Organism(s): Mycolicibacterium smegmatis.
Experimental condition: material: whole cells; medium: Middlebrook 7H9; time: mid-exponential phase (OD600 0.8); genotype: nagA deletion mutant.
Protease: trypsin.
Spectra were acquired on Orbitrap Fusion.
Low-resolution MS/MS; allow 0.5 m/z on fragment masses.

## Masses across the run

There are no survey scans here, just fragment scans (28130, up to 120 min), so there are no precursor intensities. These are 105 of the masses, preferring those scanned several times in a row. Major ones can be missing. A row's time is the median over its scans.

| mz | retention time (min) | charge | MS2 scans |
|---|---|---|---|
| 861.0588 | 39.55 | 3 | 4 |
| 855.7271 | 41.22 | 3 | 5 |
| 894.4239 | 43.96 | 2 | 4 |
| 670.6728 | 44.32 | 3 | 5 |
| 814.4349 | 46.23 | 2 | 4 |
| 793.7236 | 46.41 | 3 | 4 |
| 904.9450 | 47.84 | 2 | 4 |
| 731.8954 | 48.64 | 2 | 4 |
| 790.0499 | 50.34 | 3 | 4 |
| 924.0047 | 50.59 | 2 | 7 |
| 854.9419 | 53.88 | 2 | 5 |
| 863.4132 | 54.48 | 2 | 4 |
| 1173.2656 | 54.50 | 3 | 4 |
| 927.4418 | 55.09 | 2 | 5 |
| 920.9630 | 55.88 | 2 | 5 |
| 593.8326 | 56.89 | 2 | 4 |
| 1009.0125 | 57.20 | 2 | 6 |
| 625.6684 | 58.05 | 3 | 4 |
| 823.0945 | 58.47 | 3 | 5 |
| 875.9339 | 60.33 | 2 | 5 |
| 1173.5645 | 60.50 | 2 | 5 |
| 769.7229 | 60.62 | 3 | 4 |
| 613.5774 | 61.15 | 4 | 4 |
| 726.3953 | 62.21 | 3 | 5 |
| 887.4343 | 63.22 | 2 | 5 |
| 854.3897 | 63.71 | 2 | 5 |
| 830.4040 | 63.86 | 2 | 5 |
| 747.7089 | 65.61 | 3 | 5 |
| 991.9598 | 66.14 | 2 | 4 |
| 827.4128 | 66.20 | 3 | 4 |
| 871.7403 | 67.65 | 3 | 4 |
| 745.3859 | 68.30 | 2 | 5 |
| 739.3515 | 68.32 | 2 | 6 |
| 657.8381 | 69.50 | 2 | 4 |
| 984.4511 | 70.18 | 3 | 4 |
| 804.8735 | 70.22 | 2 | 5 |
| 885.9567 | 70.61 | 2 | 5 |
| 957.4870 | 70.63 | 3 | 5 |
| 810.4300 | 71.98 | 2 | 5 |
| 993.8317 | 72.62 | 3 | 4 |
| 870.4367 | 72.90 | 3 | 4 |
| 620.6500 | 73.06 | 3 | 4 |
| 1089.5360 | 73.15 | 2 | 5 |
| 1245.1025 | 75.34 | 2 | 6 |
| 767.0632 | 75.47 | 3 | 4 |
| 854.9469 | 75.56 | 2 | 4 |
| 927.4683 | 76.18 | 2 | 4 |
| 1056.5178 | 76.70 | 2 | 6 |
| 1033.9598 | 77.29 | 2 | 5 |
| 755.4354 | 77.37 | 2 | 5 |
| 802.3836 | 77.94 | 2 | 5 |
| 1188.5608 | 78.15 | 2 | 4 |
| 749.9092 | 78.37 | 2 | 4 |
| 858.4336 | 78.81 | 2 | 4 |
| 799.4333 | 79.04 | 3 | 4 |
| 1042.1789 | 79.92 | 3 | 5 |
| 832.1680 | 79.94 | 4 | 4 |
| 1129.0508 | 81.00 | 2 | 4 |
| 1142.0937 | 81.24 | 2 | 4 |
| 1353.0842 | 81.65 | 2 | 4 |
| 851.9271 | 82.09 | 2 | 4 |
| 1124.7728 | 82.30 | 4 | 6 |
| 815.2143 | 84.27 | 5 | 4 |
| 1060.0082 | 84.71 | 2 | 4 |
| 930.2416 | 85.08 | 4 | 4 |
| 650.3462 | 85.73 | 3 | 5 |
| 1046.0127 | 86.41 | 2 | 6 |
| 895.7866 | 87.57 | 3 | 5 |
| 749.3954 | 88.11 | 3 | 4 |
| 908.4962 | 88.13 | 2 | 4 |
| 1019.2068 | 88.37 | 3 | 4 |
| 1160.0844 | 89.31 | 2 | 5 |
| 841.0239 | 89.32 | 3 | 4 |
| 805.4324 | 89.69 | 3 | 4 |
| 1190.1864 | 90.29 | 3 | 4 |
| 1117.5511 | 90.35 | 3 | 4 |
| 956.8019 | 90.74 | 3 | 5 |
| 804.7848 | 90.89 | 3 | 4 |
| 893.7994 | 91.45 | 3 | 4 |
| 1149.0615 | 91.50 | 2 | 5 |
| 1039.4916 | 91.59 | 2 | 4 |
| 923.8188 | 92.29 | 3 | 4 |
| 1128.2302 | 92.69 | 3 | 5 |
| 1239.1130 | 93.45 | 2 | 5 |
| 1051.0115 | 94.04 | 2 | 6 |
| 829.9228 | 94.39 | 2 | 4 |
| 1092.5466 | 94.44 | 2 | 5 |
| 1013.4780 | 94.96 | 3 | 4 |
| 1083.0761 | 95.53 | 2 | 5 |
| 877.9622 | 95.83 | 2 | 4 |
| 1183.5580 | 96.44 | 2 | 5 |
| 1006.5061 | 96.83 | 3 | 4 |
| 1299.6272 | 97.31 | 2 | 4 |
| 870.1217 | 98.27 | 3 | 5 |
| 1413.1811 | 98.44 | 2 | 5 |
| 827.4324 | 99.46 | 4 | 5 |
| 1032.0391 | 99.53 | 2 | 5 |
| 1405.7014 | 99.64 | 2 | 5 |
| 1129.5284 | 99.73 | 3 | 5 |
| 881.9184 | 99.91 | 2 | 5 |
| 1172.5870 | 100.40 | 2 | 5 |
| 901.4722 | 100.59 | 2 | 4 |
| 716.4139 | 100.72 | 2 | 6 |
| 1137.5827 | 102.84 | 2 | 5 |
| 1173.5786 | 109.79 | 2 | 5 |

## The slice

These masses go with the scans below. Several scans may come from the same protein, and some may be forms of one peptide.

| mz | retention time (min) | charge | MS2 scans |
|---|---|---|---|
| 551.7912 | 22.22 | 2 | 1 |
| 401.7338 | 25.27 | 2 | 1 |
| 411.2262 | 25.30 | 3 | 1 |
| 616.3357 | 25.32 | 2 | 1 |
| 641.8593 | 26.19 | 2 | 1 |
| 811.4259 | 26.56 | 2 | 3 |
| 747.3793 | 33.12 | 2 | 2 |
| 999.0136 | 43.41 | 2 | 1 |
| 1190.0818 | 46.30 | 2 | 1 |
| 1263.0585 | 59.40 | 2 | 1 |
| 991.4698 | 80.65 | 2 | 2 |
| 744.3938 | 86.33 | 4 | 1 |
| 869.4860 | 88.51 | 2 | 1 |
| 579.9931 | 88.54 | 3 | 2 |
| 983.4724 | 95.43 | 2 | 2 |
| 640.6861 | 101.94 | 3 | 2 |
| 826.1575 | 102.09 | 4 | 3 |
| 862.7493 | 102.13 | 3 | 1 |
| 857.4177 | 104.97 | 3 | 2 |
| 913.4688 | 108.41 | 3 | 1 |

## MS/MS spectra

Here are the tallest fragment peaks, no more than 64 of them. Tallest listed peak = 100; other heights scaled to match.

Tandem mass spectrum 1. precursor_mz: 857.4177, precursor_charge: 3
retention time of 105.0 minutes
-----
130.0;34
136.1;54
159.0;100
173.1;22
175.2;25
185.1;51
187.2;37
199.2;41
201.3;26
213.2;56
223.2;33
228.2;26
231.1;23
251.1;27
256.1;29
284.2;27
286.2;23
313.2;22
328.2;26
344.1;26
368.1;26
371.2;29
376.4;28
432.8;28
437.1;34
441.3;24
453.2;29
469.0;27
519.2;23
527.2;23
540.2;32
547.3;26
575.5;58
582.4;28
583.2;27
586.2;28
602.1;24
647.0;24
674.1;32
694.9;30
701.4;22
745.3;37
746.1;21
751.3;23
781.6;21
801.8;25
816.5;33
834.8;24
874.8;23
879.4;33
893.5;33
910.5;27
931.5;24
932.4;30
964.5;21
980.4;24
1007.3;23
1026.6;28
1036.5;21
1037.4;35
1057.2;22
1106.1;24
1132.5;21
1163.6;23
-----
Plausible peptides:
1. SYWTTALAGMPDLHFEVVDVYR (0.90)
Source protein: SnoaL-like domain-containing protein (MSMEI_1397, I7F8I7)
Annotated peaks: y1 (175.2), y7 (879.4), y8 (1026.6), y9 (1163.6), y9(2+) (582.4), y12(2+) (745.3), y15(2+) (874.8), y16(2+) (931.5), b2 (251.1), a2 (223.2), y3 or b3 (437.1), imm(Y) (136.1), imm(W) (159.0)

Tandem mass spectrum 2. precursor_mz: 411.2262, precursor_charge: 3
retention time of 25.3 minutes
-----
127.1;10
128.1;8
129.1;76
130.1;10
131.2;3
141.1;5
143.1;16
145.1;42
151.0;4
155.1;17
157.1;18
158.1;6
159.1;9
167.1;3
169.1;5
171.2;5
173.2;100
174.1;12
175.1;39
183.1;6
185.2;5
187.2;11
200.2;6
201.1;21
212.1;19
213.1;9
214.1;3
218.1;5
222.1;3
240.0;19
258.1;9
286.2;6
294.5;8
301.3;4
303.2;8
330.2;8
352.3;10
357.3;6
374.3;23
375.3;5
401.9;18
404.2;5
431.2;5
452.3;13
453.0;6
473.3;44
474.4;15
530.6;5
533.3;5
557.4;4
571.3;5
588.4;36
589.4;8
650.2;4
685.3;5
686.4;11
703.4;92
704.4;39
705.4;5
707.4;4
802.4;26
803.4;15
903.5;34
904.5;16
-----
Plausible peptides:
1. ATGVTVDDVAKR (0.99)
Source protein: Glycine dehydrogenase (decarboxylating) (gcvP, A0QYF7)
Annotated peaks: y1 (175.1), y2 (303.2), y3 (374.3), y4 (473.3), y5 (588.4), y6 (703.4), y6(2+) (352.3), y7 (802.4), y7(2+) (401.9), y8 (903.5), y8(2+) (452.3), y10(2+) (530.6), b2 (173.2), y1-18 (157.1), y2-17 (286.2), y3-17 (357.3), y6-18 (685.3), y6-17 (686.4), b2-18 (155.1), b3-18 (212.1), a2 (145.1), y3 13C (375.3), y4 13C (474.4), y5 13C (589.4), y6 13C (704.4), y7 13C (803.4), y8 13C (904.5)

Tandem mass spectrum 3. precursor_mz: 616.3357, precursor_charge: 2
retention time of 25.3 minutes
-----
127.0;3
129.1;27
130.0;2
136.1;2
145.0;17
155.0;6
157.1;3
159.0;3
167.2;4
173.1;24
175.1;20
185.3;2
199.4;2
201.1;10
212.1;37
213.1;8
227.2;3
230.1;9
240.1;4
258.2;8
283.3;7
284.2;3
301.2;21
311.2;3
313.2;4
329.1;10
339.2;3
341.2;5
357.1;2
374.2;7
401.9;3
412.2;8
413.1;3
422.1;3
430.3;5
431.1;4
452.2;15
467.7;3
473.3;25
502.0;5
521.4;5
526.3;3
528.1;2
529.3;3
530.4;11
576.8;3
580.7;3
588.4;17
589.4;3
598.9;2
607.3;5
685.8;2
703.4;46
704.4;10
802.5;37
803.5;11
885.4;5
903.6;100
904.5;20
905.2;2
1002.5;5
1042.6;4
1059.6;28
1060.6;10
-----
The same neutral mass as scan 2, in a different charge state and at about the same time. Recurring here: scan 2's y4, y5, y6, y7, y7(2+), y8, y8(2+) and y10(2+).
Plausible peptides:
1. ATGVTVDDVAKR (0.99)
Source protein: Glycine dehydrogenase (decarboxylating) (gcvP, A0QYF7)
Annotated peaks: y1 (175.1), y3 (374.2), y4 (473.3), y5 (588.4), y6 (703.4), y7 (802.5), y7(2+) (401.9), y8 (903.6), y8(2+) (452.2), y9 (1002.5), y9(2+) (502.0), y10 (1059.6), y10(2+) (530.4), b2 (173.1), b3 (230.1), b4 (329.1), b5 (430.3), y1-18 (157.1), y8-18 (885.4), y10-17 (1042.6), b2-18 (155.0), b3-18 (212.1), b4-18 (311.2), b5-18 (412.2), a2 (145.0), a4 (301.2), parent-18(2+) (607.3), b5-18 13C (413.1), y5 13C (589.4), y6 13C (704.4), y7 13C (803.5), y8 13C (904.5), y10 13C (1060.6)

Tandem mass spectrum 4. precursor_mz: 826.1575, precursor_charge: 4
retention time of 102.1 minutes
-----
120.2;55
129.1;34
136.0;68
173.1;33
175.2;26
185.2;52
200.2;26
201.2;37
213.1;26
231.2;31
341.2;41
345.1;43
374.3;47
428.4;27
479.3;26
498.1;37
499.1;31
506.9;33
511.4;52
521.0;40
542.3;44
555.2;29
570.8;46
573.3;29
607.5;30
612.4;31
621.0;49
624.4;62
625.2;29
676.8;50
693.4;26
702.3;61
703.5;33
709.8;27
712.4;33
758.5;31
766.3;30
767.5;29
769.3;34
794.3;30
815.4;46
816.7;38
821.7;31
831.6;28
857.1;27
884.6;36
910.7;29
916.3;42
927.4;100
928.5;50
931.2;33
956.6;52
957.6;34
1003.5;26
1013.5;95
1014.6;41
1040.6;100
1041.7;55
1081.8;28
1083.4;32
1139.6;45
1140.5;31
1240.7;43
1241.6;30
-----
Plausible peptides:
1. GSLNDHLFQAGTEALSEQYTVLTSDLHAQR (0.99)
Source protein: NAD(P)H dehydrogenase (Quinone) (MSMEI_0277, I7FCX0)
Annotated peaks: y1 (175.2), y3 (374.3), y4 (511.4), y5 (624.4), y8 (927.4), y9 (1040.6), y10 (1139.6), y11 (1240.7), y16(2+) (931.2), y19(2+) (1081.8), b8 (884.6), b9(2+) (506.9), b10(2+) (542.3), b11(2+) or y10(2+) (570.8), y11(2+) or y16(3+) (621.0), imm(F) (120.2), imm(Y) (136.0), y5 13C (625.2), y8 13C (928.5), y9 13C (1041.7)

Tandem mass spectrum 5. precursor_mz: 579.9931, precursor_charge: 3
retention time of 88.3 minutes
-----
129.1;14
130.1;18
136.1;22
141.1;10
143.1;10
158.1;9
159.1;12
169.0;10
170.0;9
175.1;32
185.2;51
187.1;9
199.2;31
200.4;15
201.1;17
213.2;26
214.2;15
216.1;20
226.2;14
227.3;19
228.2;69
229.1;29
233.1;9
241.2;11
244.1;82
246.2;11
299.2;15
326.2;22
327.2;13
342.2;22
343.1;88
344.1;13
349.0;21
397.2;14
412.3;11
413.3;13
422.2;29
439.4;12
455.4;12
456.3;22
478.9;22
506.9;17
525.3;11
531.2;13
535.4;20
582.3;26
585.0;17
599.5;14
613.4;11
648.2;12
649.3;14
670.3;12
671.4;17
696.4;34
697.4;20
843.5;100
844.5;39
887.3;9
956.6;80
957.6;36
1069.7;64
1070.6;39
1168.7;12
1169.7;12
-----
Plausible peptides:
1. GGLVNEVLIFDGHLVR (0.99)
Source protein: SnoaL-like domain-containing protein (MSMEI_1397, I7F8I7)
Annotated peaks: y1 (175.1), y6 (696.4), y6(2+) (349.0), y7 (843.5), y8 (956.6), y8(2+) (478.9), y9 (1069.7), y9(2+) (535.4), y10 (1168.7), y10(2+) (585.0), y11(2+) (649.3), b3 (228.2), b9-18(2+) (439.4), a4 (299.2), y6 13C (697.4), y7 13C (844.5), y8 13C (957.6), y9 13C (1070.6)

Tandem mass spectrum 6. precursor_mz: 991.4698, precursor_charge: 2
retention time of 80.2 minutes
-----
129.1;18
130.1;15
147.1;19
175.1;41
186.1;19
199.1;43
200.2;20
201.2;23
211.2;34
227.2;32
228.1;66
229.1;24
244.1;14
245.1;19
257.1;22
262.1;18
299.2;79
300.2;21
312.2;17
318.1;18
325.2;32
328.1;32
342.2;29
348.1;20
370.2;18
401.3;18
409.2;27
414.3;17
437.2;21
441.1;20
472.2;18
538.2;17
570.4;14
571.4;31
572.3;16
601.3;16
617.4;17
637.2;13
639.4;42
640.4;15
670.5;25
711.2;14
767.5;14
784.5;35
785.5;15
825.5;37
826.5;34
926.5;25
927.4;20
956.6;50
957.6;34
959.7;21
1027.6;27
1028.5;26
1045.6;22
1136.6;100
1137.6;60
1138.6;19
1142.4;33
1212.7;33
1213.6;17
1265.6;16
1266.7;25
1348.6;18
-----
Plausible peptides:
1. LNAAAEM[Oxidation]EPITWTEFSR (0.99)
Source protein: Glycine dehydrogenase (decarboxylating) (gcvP, A0QYF7)
Annotated peaks: y1 (175.1), y2 (262.1), y3 (409.2), y4 (538.2), y5 (639.4), y6 (825.5), y7 (926.5), y9 (1136.6), y10 (1265.6), b2 (228.1), b3 (299.2), b4 (370.2), b6 (570.4), y2-18 (244.1), y2-17 (245.1), b2-17 (211.2), a4 (342.2), y5 13C (640.4), y9 13C (1137.6)

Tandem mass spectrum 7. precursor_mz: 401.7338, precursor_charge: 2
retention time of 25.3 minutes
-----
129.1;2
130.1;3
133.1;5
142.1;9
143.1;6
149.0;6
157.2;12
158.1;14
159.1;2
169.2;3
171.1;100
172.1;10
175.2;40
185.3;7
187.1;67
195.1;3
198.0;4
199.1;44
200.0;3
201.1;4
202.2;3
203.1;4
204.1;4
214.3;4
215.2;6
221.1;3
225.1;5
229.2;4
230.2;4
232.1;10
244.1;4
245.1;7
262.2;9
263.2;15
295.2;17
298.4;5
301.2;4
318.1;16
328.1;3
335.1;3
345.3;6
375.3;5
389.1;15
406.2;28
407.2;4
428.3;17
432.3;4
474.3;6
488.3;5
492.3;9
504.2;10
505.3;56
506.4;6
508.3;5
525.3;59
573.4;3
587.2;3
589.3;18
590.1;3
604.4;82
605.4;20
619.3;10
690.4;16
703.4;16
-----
Plausible peptides:
1. VVVVAC[Carbamidomethyl]R (0.99)
Source protein: Glycine dehydrogenase (decarboxylating) (gcvP, A0QYF7)
Annotated peaks: y1 (175.2), y2 (335.1), y3 (406.2), y4 (505.3), y5 (604.4), y6 (703.4), b2 (199.1), y1-18 (157.2), y1-17 (158.1), y2-17 (318.1), y3-17 (389.1), y4-17 (488.3), a2 (171.1), y3 13C (407.2), y4 13C (506.4), y5 13C (605.4)

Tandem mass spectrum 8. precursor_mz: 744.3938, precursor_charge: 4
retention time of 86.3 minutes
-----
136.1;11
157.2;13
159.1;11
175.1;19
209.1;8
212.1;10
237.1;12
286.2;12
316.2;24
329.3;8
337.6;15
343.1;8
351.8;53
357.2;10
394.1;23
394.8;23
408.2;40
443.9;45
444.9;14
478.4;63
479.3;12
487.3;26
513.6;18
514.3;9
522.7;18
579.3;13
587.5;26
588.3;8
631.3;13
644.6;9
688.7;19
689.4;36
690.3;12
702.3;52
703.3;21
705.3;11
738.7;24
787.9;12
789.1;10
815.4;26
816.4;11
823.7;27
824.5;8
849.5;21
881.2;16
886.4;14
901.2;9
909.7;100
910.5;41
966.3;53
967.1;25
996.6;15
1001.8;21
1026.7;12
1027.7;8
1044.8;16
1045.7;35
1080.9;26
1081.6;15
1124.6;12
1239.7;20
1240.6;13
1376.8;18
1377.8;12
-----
Plausible peptides:
1. VHAHADAIASALGDAVVHDKFFDTVLVR (0.99)
Source protein: Glycine dehydrogenase (decarboxylating) (gcvP, A0QYF7)
Annotated peaks: y1 (175.1), y5 (587.5), y7 (849.5), y8 (996.6), y9 (1124.6), y10 (1239.7), y11 (1376.8), y12(2+) (738.7), y14(2+) (823.7), y15(2+) (881.2), y16(2+) (909.7), y17(2+) (966.3), y17(3+) (644.6), y18(2+) (1001.8), y20(2+) (1080.9), b2 (237.1), b6 (631.3), b6(2+) (316.2), b8 (815.4), b8(2+) (408.2), b9 (886.4), b10(2+) (487.3), b11(2+) (522.7), a2 (209.1), b7(2+) or y6(2+) (351.8), b9(2+) or b14(3+) (443.9), b12(2+) or b18(3+) (579.3), b7 or y6 (702.3), y5 13C (588.3), b8 13C (816.4), y10 13C (1240.6), y11 13C (1377.8)

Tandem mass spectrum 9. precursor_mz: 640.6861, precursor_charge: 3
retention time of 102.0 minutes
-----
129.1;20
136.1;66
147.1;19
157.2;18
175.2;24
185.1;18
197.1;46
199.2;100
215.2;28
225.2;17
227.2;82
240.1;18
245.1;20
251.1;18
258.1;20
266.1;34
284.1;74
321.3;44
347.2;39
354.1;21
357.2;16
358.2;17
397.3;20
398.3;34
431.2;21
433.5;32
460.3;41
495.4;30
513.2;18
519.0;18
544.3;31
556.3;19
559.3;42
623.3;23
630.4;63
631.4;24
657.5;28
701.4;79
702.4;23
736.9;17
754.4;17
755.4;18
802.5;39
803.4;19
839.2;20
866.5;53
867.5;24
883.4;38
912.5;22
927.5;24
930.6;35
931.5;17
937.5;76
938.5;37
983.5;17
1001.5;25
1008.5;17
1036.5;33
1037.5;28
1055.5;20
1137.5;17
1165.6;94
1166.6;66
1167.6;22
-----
Plausible peptides:
1. LLVDTDVYAQTAAVLATR (0.99)
Source protein: Glycine dehydrogenase (decarboxylating) (gcvP, A0QYF7)
Annotated peaks: y1 (175.2), y3 (347.2), y4 (460.3), y5 (559.3), y6 (630.4), y7 (701.4), y8 (802.5), y9 (930.6), y10 (1001.5), b2 (227.2), y1-18 (157.2), y2-18 (258.1), y10-18 (983.5), y12-18(2+) (623.3), a2 (199.2), imm(Y) (136.1), y6 13C (631.4), y7 13C (702.4), y8 13C (803.4), y9 13C (931.5)

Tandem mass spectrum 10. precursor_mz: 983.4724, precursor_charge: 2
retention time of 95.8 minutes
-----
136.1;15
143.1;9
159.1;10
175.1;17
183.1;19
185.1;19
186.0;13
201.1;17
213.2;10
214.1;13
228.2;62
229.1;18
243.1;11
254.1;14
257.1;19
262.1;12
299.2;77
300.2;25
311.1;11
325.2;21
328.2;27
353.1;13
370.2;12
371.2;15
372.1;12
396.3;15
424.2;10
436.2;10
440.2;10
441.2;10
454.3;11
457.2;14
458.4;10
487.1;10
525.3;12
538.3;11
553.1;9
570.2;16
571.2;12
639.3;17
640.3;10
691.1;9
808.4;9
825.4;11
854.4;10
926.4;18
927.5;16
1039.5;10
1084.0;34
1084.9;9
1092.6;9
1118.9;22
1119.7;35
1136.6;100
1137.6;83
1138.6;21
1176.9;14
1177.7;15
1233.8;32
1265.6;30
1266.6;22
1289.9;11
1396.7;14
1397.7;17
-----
Relative to scan 6, this peptide measures about 15.99 Da lighter. The peaks in common include scan 6's y1, y2, y4, y5, y6, y7, y9 and y10.
Plausible peptides:
1. LNAAAEMEPITWTEFSR (0.99)
Source protein: Glycine dehydrogenase (decarboxylating) (gcvP, A0QYF7)
Annotated peaks: y1 (175.1), y2 (262.1), y4 (538.3), y5 (639.3), y6 (825.4), y7 (926.4), y8 (1039.5), y9 (1136.6), y10 (1265.6), y11 (1396.7), b2 (228.2), b3 (299.2), b4 (370.2), b5 (441.2), b6 (570.2), y6-17 (808.4), b4-17 (353.1), b5-17 (424.2), imm(W) (159.1), y9 13C (1137.6), y10 13C (1266.6)

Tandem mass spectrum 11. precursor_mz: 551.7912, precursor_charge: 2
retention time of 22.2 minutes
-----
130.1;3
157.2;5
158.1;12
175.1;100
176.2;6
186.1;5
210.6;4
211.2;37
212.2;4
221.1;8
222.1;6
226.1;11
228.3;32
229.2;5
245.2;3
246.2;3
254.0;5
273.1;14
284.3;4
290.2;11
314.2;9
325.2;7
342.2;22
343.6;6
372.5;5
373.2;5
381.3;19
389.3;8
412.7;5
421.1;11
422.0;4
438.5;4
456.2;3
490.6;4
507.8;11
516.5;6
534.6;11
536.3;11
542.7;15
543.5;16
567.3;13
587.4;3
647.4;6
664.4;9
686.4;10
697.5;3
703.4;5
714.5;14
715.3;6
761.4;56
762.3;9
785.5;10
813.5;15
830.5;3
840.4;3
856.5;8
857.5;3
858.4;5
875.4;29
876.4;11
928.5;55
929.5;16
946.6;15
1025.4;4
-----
Plausible peptides:
1. ARNPQFVDR (0.99)
Source protein: Glycine dehydrogenase (decarboxylating) (gcvP, A0QYF7)
Annotated peaks: y1 (175.1), y2 (290.2), y3 (389.3), y4 (536.3), y5 (664.4), y6 (761.4), y6(2+) (381.3), y7 (875.4), y8(2+) (516.5), b2 (228.3), b3 (342.2), b5 (567.3), b6 (714.5), b7 (813.5), b8 (928.5), y1-18 (157.2), y1-17 (158.1), y2-17 (273.1), y5-17 (647.4), y7-17 (858.4), b2-17 (211.2), b3-17 (325.2), b6-17 (697.5), a3 (314.2), a6 (686.4), a7 (785.5), parent-18(2+) (542.7), b6 13C (715.3), y6 13C (762.3), y7 13C (876.4), b8 13C (929.5)

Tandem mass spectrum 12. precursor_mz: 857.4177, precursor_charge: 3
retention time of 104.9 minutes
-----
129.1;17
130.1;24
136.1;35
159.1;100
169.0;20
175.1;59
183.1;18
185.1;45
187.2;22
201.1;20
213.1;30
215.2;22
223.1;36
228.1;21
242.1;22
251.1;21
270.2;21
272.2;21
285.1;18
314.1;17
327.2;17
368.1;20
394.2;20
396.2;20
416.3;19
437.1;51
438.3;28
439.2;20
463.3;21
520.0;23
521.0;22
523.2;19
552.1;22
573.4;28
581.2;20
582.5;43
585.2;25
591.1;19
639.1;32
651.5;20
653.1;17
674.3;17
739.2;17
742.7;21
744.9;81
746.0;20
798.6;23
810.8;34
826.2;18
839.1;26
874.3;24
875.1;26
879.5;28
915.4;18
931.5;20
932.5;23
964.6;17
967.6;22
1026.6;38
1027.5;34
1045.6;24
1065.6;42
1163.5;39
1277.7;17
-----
The same precursor as scan 1 and at about the same time. Recurring here: that scan's b2, y1, y7, y8, y9, y9(2+) and y12(2+).
Plausible peptides:
1. SYWTTALAGMPDLHFEVVDVYR (0.99)
Source protein: SnoaL-like domain-containing protein (MSMEI_1397, I7F8I7)
Annotated peaks: y1 (175.1), y4 (552.1), y5 (651.5), y7 (879.5), y8 (1026.6), y9 (1163.5), y9(2+) (582.5), y12(2+) (744.9), y13(2+) (810.8), y14(2+) (839.1), y15(2+) (874.3), b2 (251.1), a2 (223.1), y3 or b3 (437.1), imm(Y) (136.1), imm(W) (159.1)

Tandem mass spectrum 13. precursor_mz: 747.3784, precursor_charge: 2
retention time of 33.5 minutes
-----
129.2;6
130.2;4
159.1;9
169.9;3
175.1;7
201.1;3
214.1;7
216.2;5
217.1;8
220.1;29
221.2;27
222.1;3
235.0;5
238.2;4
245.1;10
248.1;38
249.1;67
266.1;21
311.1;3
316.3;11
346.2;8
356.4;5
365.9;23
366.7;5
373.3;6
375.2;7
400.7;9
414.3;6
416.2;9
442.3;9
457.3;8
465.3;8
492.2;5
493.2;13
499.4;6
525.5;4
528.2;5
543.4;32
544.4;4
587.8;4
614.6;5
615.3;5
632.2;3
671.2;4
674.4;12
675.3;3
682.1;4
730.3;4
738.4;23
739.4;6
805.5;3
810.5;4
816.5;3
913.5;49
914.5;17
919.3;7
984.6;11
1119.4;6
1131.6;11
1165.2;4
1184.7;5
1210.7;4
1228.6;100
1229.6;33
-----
Plausible peptides:
1. QHPFAPASDTPGLR (0.99)
Source protein: Glycine dehydrogenase (decarboxylating) (gcvP, A0QYF7)
Annotated peaks: y1 (175.1), y4 (442.3), y5 (543.4), y7(2+) (373.3), y8 (816.5), y9 (913.5), y9(2+) (457.3), y10 (984.6), y11 (1131.6), y12 (1228.6), b2 (266.1), y12-18 (1210.7), y13-18(2+) (674.4), b2-18 (248.1), b2-17 (249.1), b3-17 (346.2), b4-18 (492.2), a2 (238.2), b4-17 or y10(2+) (493.2), parent-18(2+) (738.4), y5 13C (544.4), y9 13C (914.5), y12 13C (1229.6)

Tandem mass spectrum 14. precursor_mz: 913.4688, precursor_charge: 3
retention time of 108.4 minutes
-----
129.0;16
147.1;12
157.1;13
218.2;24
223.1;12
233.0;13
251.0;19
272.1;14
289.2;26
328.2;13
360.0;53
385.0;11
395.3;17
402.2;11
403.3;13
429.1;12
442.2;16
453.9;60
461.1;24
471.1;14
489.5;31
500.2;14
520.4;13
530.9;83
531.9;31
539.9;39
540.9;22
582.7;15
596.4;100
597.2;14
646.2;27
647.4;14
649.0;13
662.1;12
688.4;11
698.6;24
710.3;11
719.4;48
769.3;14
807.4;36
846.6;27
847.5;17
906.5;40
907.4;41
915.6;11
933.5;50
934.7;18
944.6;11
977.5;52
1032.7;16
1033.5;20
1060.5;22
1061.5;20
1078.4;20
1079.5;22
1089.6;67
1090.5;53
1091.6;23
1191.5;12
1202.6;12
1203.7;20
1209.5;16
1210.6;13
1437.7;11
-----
Plausible peptides:
1. HIGPDESAVATMLDVIGVSSLDELAAK (0.99)
Source protein: Glycine dehydrogenase (decarboxylating) (gcvP, A0QYF7)
Annotated peaks: y1 (147.1), y2 (218.2), y3 (289.2), y4 (402.2), y8 (846.6), y9 (933.5), y10 (1032.7), y11 (1089.6), y12 (1202.6), b5 (520.4), b8 (807.4), b9 (906.5), b9(2+) (453.9), b10 (977.5), b10(2+) (489.5), b11(2+) (539.9), b12 (1209.5), b13(2+) (662.1), b14 (1437.7), b14(2+) (719.4), b15(2+) (769.3), y9-18 (915.6), b11-18 (1060.5), b14-18(2+) (710.3), parent-18(3+) (907.4), y8 13C (847.5), y9 13C (934.7), y11 13C (1090.5), b12 13C (1210.6)

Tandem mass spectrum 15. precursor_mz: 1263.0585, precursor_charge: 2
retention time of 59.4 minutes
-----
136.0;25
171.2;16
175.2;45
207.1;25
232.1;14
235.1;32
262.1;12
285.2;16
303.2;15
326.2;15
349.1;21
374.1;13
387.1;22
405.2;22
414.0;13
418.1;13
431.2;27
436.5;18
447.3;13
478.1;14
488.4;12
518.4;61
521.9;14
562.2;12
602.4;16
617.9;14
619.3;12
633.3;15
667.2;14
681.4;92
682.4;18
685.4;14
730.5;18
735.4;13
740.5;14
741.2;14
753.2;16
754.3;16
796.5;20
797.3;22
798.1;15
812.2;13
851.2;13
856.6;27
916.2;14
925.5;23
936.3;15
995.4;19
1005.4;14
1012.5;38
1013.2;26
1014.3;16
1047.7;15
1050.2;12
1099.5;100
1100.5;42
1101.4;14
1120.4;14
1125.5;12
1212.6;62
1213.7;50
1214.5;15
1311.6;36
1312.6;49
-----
Plausible peptides:
1. AYTSM[Oxidation]NSSNLEVLSSEDYSGAQR (0.99)
Source protein: CobQ/CobB/MinD/ParA nucleotide binding domain-containing protein (MSMEG_0067, A0QNJ7)
Annotated peaks: y1 (175.2), y2 (303.2), y4 (431.2), y5 (518.4), y6 (681.4), y7 (796.5), y8 (925.5), y9 (1012.5), y10 (1099.5), y11 (1212.6), y12 (1311.6), b2 (235.1), y2-18 (285.2), b4-18 (405.2), b7-17 (754.3), a2 (207.1), imm(Y) (136.0), y6 13C (682.4), y10 13C (1100.5), y11 13C (1213.7)

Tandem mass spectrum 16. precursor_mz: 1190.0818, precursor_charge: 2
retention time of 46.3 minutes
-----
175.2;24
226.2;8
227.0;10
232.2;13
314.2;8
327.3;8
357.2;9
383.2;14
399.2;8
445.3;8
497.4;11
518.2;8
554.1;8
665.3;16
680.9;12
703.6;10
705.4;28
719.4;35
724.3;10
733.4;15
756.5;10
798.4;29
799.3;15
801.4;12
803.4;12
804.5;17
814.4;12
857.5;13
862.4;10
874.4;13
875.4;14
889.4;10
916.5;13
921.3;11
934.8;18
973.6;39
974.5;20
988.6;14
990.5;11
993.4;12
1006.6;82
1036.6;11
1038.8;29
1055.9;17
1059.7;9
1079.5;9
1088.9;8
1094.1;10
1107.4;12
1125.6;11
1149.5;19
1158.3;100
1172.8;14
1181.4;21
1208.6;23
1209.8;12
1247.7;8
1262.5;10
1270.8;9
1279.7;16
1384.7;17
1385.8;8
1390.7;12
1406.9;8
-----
Plausible peptides:
1. FGVPM[Oxidation]GFGGPHAGYLAVHANHAR (0.99)
Source protein: Glycine dehydrogenase (decarboxylating) (gcvP, A0QYF7)
Annotated peaks: y1 (175.2), y4 (497.4), y6 (705.4), y7 (804.5), y8 (875.4), y9 (988.6), y11 (1208.6), y12 (1279.7), y16(2+) (814.4), y18(2+) (916.5), y8-18 (857.5), a7 (724.3), y3 or b4-18 (383.2), y11 13C (1209.8)

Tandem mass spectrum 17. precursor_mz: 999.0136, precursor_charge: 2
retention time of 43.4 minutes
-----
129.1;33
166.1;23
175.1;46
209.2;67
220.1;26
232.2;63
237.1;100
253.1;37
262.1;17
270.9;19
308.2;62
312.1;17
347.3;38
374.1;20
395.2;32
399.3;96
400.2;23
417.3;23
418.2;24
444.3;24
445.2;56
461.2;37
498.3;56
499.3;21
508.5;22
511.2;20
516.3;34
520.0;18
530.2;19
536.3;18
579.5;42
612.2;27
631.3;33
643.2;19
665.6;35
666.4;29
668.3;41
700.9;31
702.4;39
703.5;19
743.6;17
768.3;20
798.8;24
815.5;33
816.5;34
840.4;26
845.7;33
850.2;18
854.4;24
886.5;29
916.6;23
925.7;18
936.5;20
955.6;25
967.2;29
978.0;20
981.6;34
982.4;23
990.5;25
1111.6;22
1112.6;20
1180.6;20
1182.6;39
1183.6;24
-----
Relative to scan 8, this peptide measures about 977.53 Da lighter. The peaks in common include scan 8's b2, b6, b8 and b9. Shifted by that mass: scan 8's y10 to 262.1 (y2 here), y11 to 399.3 (y3 here).
Plausible peptides:
1. VHAHADAIASALGDAVVHDK (0.99)
Source protein: Glycine dehydrogenase (decarboxylating) (gcvP, A0QYF7)
Annotated peaks: y2 (262.1), y3 (399.3), y4 (498.3), y6 (668.3), y8 (840.4), y11 (1111.6), y12 (1182.6), y17(2+) (845.7), b2 (237.1), b3 (308.2), b4 (445.2), b5 (516.3), b6 (631.3), b7 (702.4), b8 (815.5), b9 (886.5), b12(2+) (579.5), b15(2+) (700.9), y1-18 (129.1), y9-17 (936.5), a2 (209.2), a4 (417.3), y3 13C (400.2), y4 13C (499.3), b7 13C (703.5), y12 13C (1183.6)

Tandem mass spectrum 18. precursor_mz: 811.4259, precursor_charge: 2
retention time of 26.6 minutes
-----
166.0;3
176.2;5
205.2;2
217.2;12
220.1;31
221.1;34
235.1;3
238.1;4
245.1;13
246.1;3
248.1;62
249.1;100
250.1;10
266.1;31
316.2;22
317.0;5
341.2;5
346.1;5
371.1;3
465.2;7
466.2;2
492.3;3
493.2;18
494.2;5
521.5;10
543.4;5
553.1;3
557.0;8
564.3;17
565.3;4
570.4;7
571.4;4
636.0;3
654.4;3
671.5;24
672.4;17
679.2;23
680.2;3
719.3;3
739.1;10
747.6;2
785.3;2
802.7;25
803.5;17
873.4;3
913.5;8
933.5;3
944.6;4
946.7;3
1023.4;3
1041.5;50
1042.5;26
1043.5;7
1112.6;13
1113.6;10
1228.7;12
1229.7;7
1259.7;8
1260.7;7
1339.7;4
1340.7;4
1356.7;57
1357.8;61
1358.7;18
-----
Against scan 13, this peptide measures about 128.09 Da heavier. Recurring here: scan 13's b2. Moved by the same mass, divided by the ion's charge: that scan's y4 to 570.4 (y5 here), y5 to 671.5 (y6 here), y8 to 944.6 (y9 here), y9 to 1041.5 (y10 here), y9(2+) to 521.5 (y10(2+) here).
Plausible peptides:
1. QHPFAPASDTPGLRK (0.99)
Source protein: Glycine dehydrogenase (decarboxylating) (gcvP, A0QYF7)
Annotated peaks: y5 (570.4), y6 (671.5), y8 (873.4), y9 (944.6), y10 (1041.5), y10(2+) (521.5), y11 (1112.6), y11(2+) (557.0), y12 (1259.7), y13 (1356.7), y13(2+) (679.2), y14(2+) (747.6), b2 (266.1), y6-17 (654.4), y13-17 (1339.7), b2-18 (248.1), b2-17 (249.1), b3-17 (346.1), b4-18 (492.3), b4-17 (493.2), b5-17 (564.3), b9-18 (933.5), a2 (238.1), parent-18(2+) (802.7), b4-17 13C (494.2), b5-17 13C (565.3), y10 13C (1042.5), y11 13C (1113.6), y12 13C (1260.7), y13-17 13C (1340.7), y13 13C (1357.8)

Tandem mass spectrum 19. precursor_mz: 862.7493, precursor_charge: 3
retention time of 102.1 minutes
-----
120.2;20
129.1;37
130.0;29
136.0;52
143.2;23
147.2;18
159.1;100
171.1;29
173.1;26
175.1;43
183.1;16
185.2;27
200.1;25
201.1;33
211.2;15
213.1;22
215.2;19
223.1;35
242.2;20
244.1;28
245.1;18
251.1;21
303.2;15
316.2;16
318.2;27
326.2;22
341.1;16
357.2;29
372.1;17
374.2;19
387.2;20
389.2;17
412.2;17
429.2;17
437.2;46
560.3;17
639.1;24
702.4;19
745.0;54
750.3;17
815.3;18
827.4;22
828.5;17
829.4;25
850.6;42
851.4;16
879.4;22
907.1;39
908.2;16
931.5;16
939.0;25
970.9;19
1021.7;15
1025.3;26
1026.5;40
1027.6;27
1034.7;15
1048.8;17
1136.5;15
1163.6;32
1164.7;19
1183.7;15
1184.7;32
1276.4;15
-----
Against scan 1, this peptide measures about 15.99 Da heavier. Recurring here: scan 1's b2, y1, y7, y8, y9 and y12(2+). Shifted by that mass, divided by the ion's charge: that scan's y16(2+) to 939.0.
Plausible peptides:
1. SYWTTALAGM[Oxidation]PDLHFEVVDVYR (0.99)
Source protein: SnoaL-like domain-containing protein (MSMEI_1397, I7F8I7)
Annotated peaks: y1 (175.1), y5(2+) (326.2), y6 (750.3), y7 (879.4), y8 (1026.5), y9 (1163.6), y10(2+) (639.1), y12(2+) (745.0), y16(2+) (939.0), y18(2+) (1025.3), b2 (251.1), a2 (223.1), b3 or y3 (437.2), imm(F) (120.2), imm(Y) (136.0), imm(W) (159.1), y8 13C (1027.6), y9 13C (1164.7)

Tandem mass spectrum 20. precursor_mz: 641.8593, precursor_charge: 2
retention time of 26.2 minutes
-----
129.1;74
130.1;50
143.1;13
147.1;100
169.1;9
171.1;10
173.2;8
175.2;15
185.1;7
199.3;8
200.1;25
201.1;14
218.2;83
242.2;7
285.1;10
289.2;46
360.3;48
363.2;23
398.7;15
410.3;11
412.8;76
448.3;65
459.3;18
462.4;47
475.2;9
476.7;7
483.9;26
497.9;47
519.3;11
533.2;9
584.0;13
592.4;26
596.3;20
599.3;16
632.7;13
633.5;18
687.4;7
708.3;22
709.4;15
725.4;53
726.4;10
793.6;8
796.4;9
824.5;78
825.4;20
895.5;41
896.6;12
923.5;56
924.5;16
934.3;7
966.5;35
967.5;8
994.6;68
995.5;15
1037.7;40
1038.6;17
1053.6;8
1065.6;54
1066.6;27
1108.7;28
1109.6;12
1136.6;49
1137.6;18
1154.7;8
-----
Plausible peptides:
1. VPGRADEVVAAAK (0.99)
Source protein: Glycine dehydrogenase (decarboxylating) (gcvP, A0QYF7)
Annotated peaks: y1 (147.1), y2 (218.2), y3 (289.2), y4 (360.3), y5 (459.3), y7 (687.4), y12(2+) (592.4), b4 (410.3), b6 (596.3), b7 (725.4), b7(2+) (363.2), b8 (824.5), b8(2+) (412.8), b9 (923.5), b9(2+) (462.4), b10 (994.6), b10(2+) (497.9), b11 (1065.6), b12 (1136.6), y1-18 (129.1), y2-18 (200.1), b7-17 (708.3), a2 (169.1), a12 (1108.7), parent-18(2+) (632.7), b7 13C (726.4), b8 13C (825.4), b9 13C (924.5), b10 13C (995.5), b11 13C (1066.6), b12 13C (1137.6)

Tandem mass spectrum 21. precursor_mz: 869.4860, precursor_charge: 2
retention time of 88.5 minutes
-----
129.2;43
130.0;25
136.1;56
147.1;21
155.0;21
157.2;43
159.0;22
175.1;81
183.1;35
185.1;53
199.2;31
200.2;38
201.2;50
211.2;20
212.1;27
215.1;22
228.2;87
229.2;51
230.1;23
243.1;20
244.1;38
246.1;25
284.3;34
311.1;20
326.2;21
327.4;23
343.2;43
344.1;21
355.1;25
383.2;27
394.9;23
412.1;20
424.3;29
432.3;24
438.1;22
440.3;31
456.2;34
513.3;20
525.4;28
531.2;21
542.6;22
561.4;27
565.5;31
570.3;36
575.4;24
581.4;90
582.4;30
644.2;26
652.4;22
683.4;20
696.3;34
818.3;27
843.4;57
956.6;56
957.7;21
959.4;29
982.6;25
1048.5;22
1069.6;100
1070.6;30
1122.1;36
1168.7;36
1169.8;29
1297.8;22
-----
Same neutral mass as scan 5, at another charge and at about the same time. Recurring here: scan 5's b3, y1, y6, y7, y8, y9 and y10.
Plausible peptides:
1. GGLVNEVLIFDGHLVR (0.99)
Source protein: SnoaL-like domain-containing protein (MSMEI_1397, I7F8I7)
Annotated peaks: y1 (175.1), y5 (581.4), y6 (696.3), y7 (843.4), y8 (956.6), y9 (1069.6), y10 (1168.7), y11 (1297.8), b3 (228.2), b4 (327.4), b6 (570.3), y1-18 (157.2), b5-17 (424.3), b7-17 (652.4), a3 (200.2), y5 13C (582.4), y8 13C (957.7), y9 13C (1070.6), y10 13C (1169.8)

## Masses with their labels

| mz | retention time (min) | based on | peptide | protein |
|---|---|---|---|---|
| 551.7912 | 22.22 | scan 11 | ARNPQFVDR | gcvP |
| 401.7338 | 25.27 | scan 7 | VVVVAC[Carbamidomethyl]R | gcvP |
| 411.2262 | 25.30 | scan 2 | ATGVTVDDVAKR | gcvP |
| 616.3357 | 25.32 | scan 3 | ATGVTVDDVAKR | gcvP |
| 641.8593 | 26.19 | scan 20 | VPGRADEVVAAAK | gcvP |
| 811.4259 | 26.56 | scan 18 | QHPFAPASDTPGLRK | gcvP |
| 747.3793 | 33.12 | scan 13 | QHPFAPASDTPGLR | gcvP |
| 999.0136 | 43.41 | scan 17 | VHAHADAIASALGDAVVHDK | gcvP |
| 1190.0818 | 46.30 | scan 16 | FGVPM[Oxidation]GFGGPHAGYLAVHANHAR | gcvP |
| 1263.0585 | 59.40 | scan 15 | AYTSM[Oxidation]NSSNLEVLSSEDYSGAQR | CobQ/CobB/MinD/ParA nucleotide binding domain-containing protein (A0QNJ7) |
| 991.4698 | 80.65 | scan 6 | LNAAAEM[Oxidation]EPITWTEFSR | gcvP |
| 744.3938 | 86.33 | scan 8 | VHAHADAIASALGDAVVHDKFFDTVLVR | gcvP |
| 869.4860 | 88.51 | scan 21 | GGLVNEVLIFDGHLVR | SnoaL-like domain-containing protein (I7F8I7) |
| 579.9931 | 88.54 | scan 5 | GGLVNEVLIFDGHLVR | SnoaL-like domain-containing protein (I7F8I7) |
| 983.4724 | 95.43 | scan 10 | LNAAAEMEPITWTEFSR | gcvP |
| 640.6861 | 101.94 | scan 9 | LLVDTDVYAQTAAVLATR | gcvP |
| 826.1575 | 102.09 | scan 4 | GSLNDHLFQAGTEALSEQYTVLTSDLHAQR | NAD(P)H dehydrogenase (Quinone) (I7FCX0) |
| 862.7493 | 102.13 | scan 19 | SYWTTALAGM[Oxidation]PDLHFEVVDVYR | SnoaL-like domain-containing protein (I7F8I7) |
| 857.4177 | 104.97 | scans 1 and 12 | SYWTTALAGMPDLHFEVVDVYR | SnoaL-like domain-containing protein (I7F8I7) |
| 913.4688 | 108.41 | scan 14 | HIGPDESAVATMLDVIGVSSLDELAAK | gcvP |

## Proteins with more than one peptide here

- Scans 1, 5, 12, 19 and 21: 2 peptides of SnoaL-like domain-containing protein (MSMEI_1397, I7F8I7). These scans cover residues 63-84 and 98-113 of its 121 residues.
- Scans 2, 3, 6, 7, 8, 9, 10, 11, 13, 14, 16, 17, 18 and 20: 12 peptides of Glycine dehydrogenase (decarboxylating) (gcvP, A0QYF7). These scans cover residues 7-42, 178-195, 278-300, 369-409, 505-536, 608-614 and 811-822 of its 946 residues.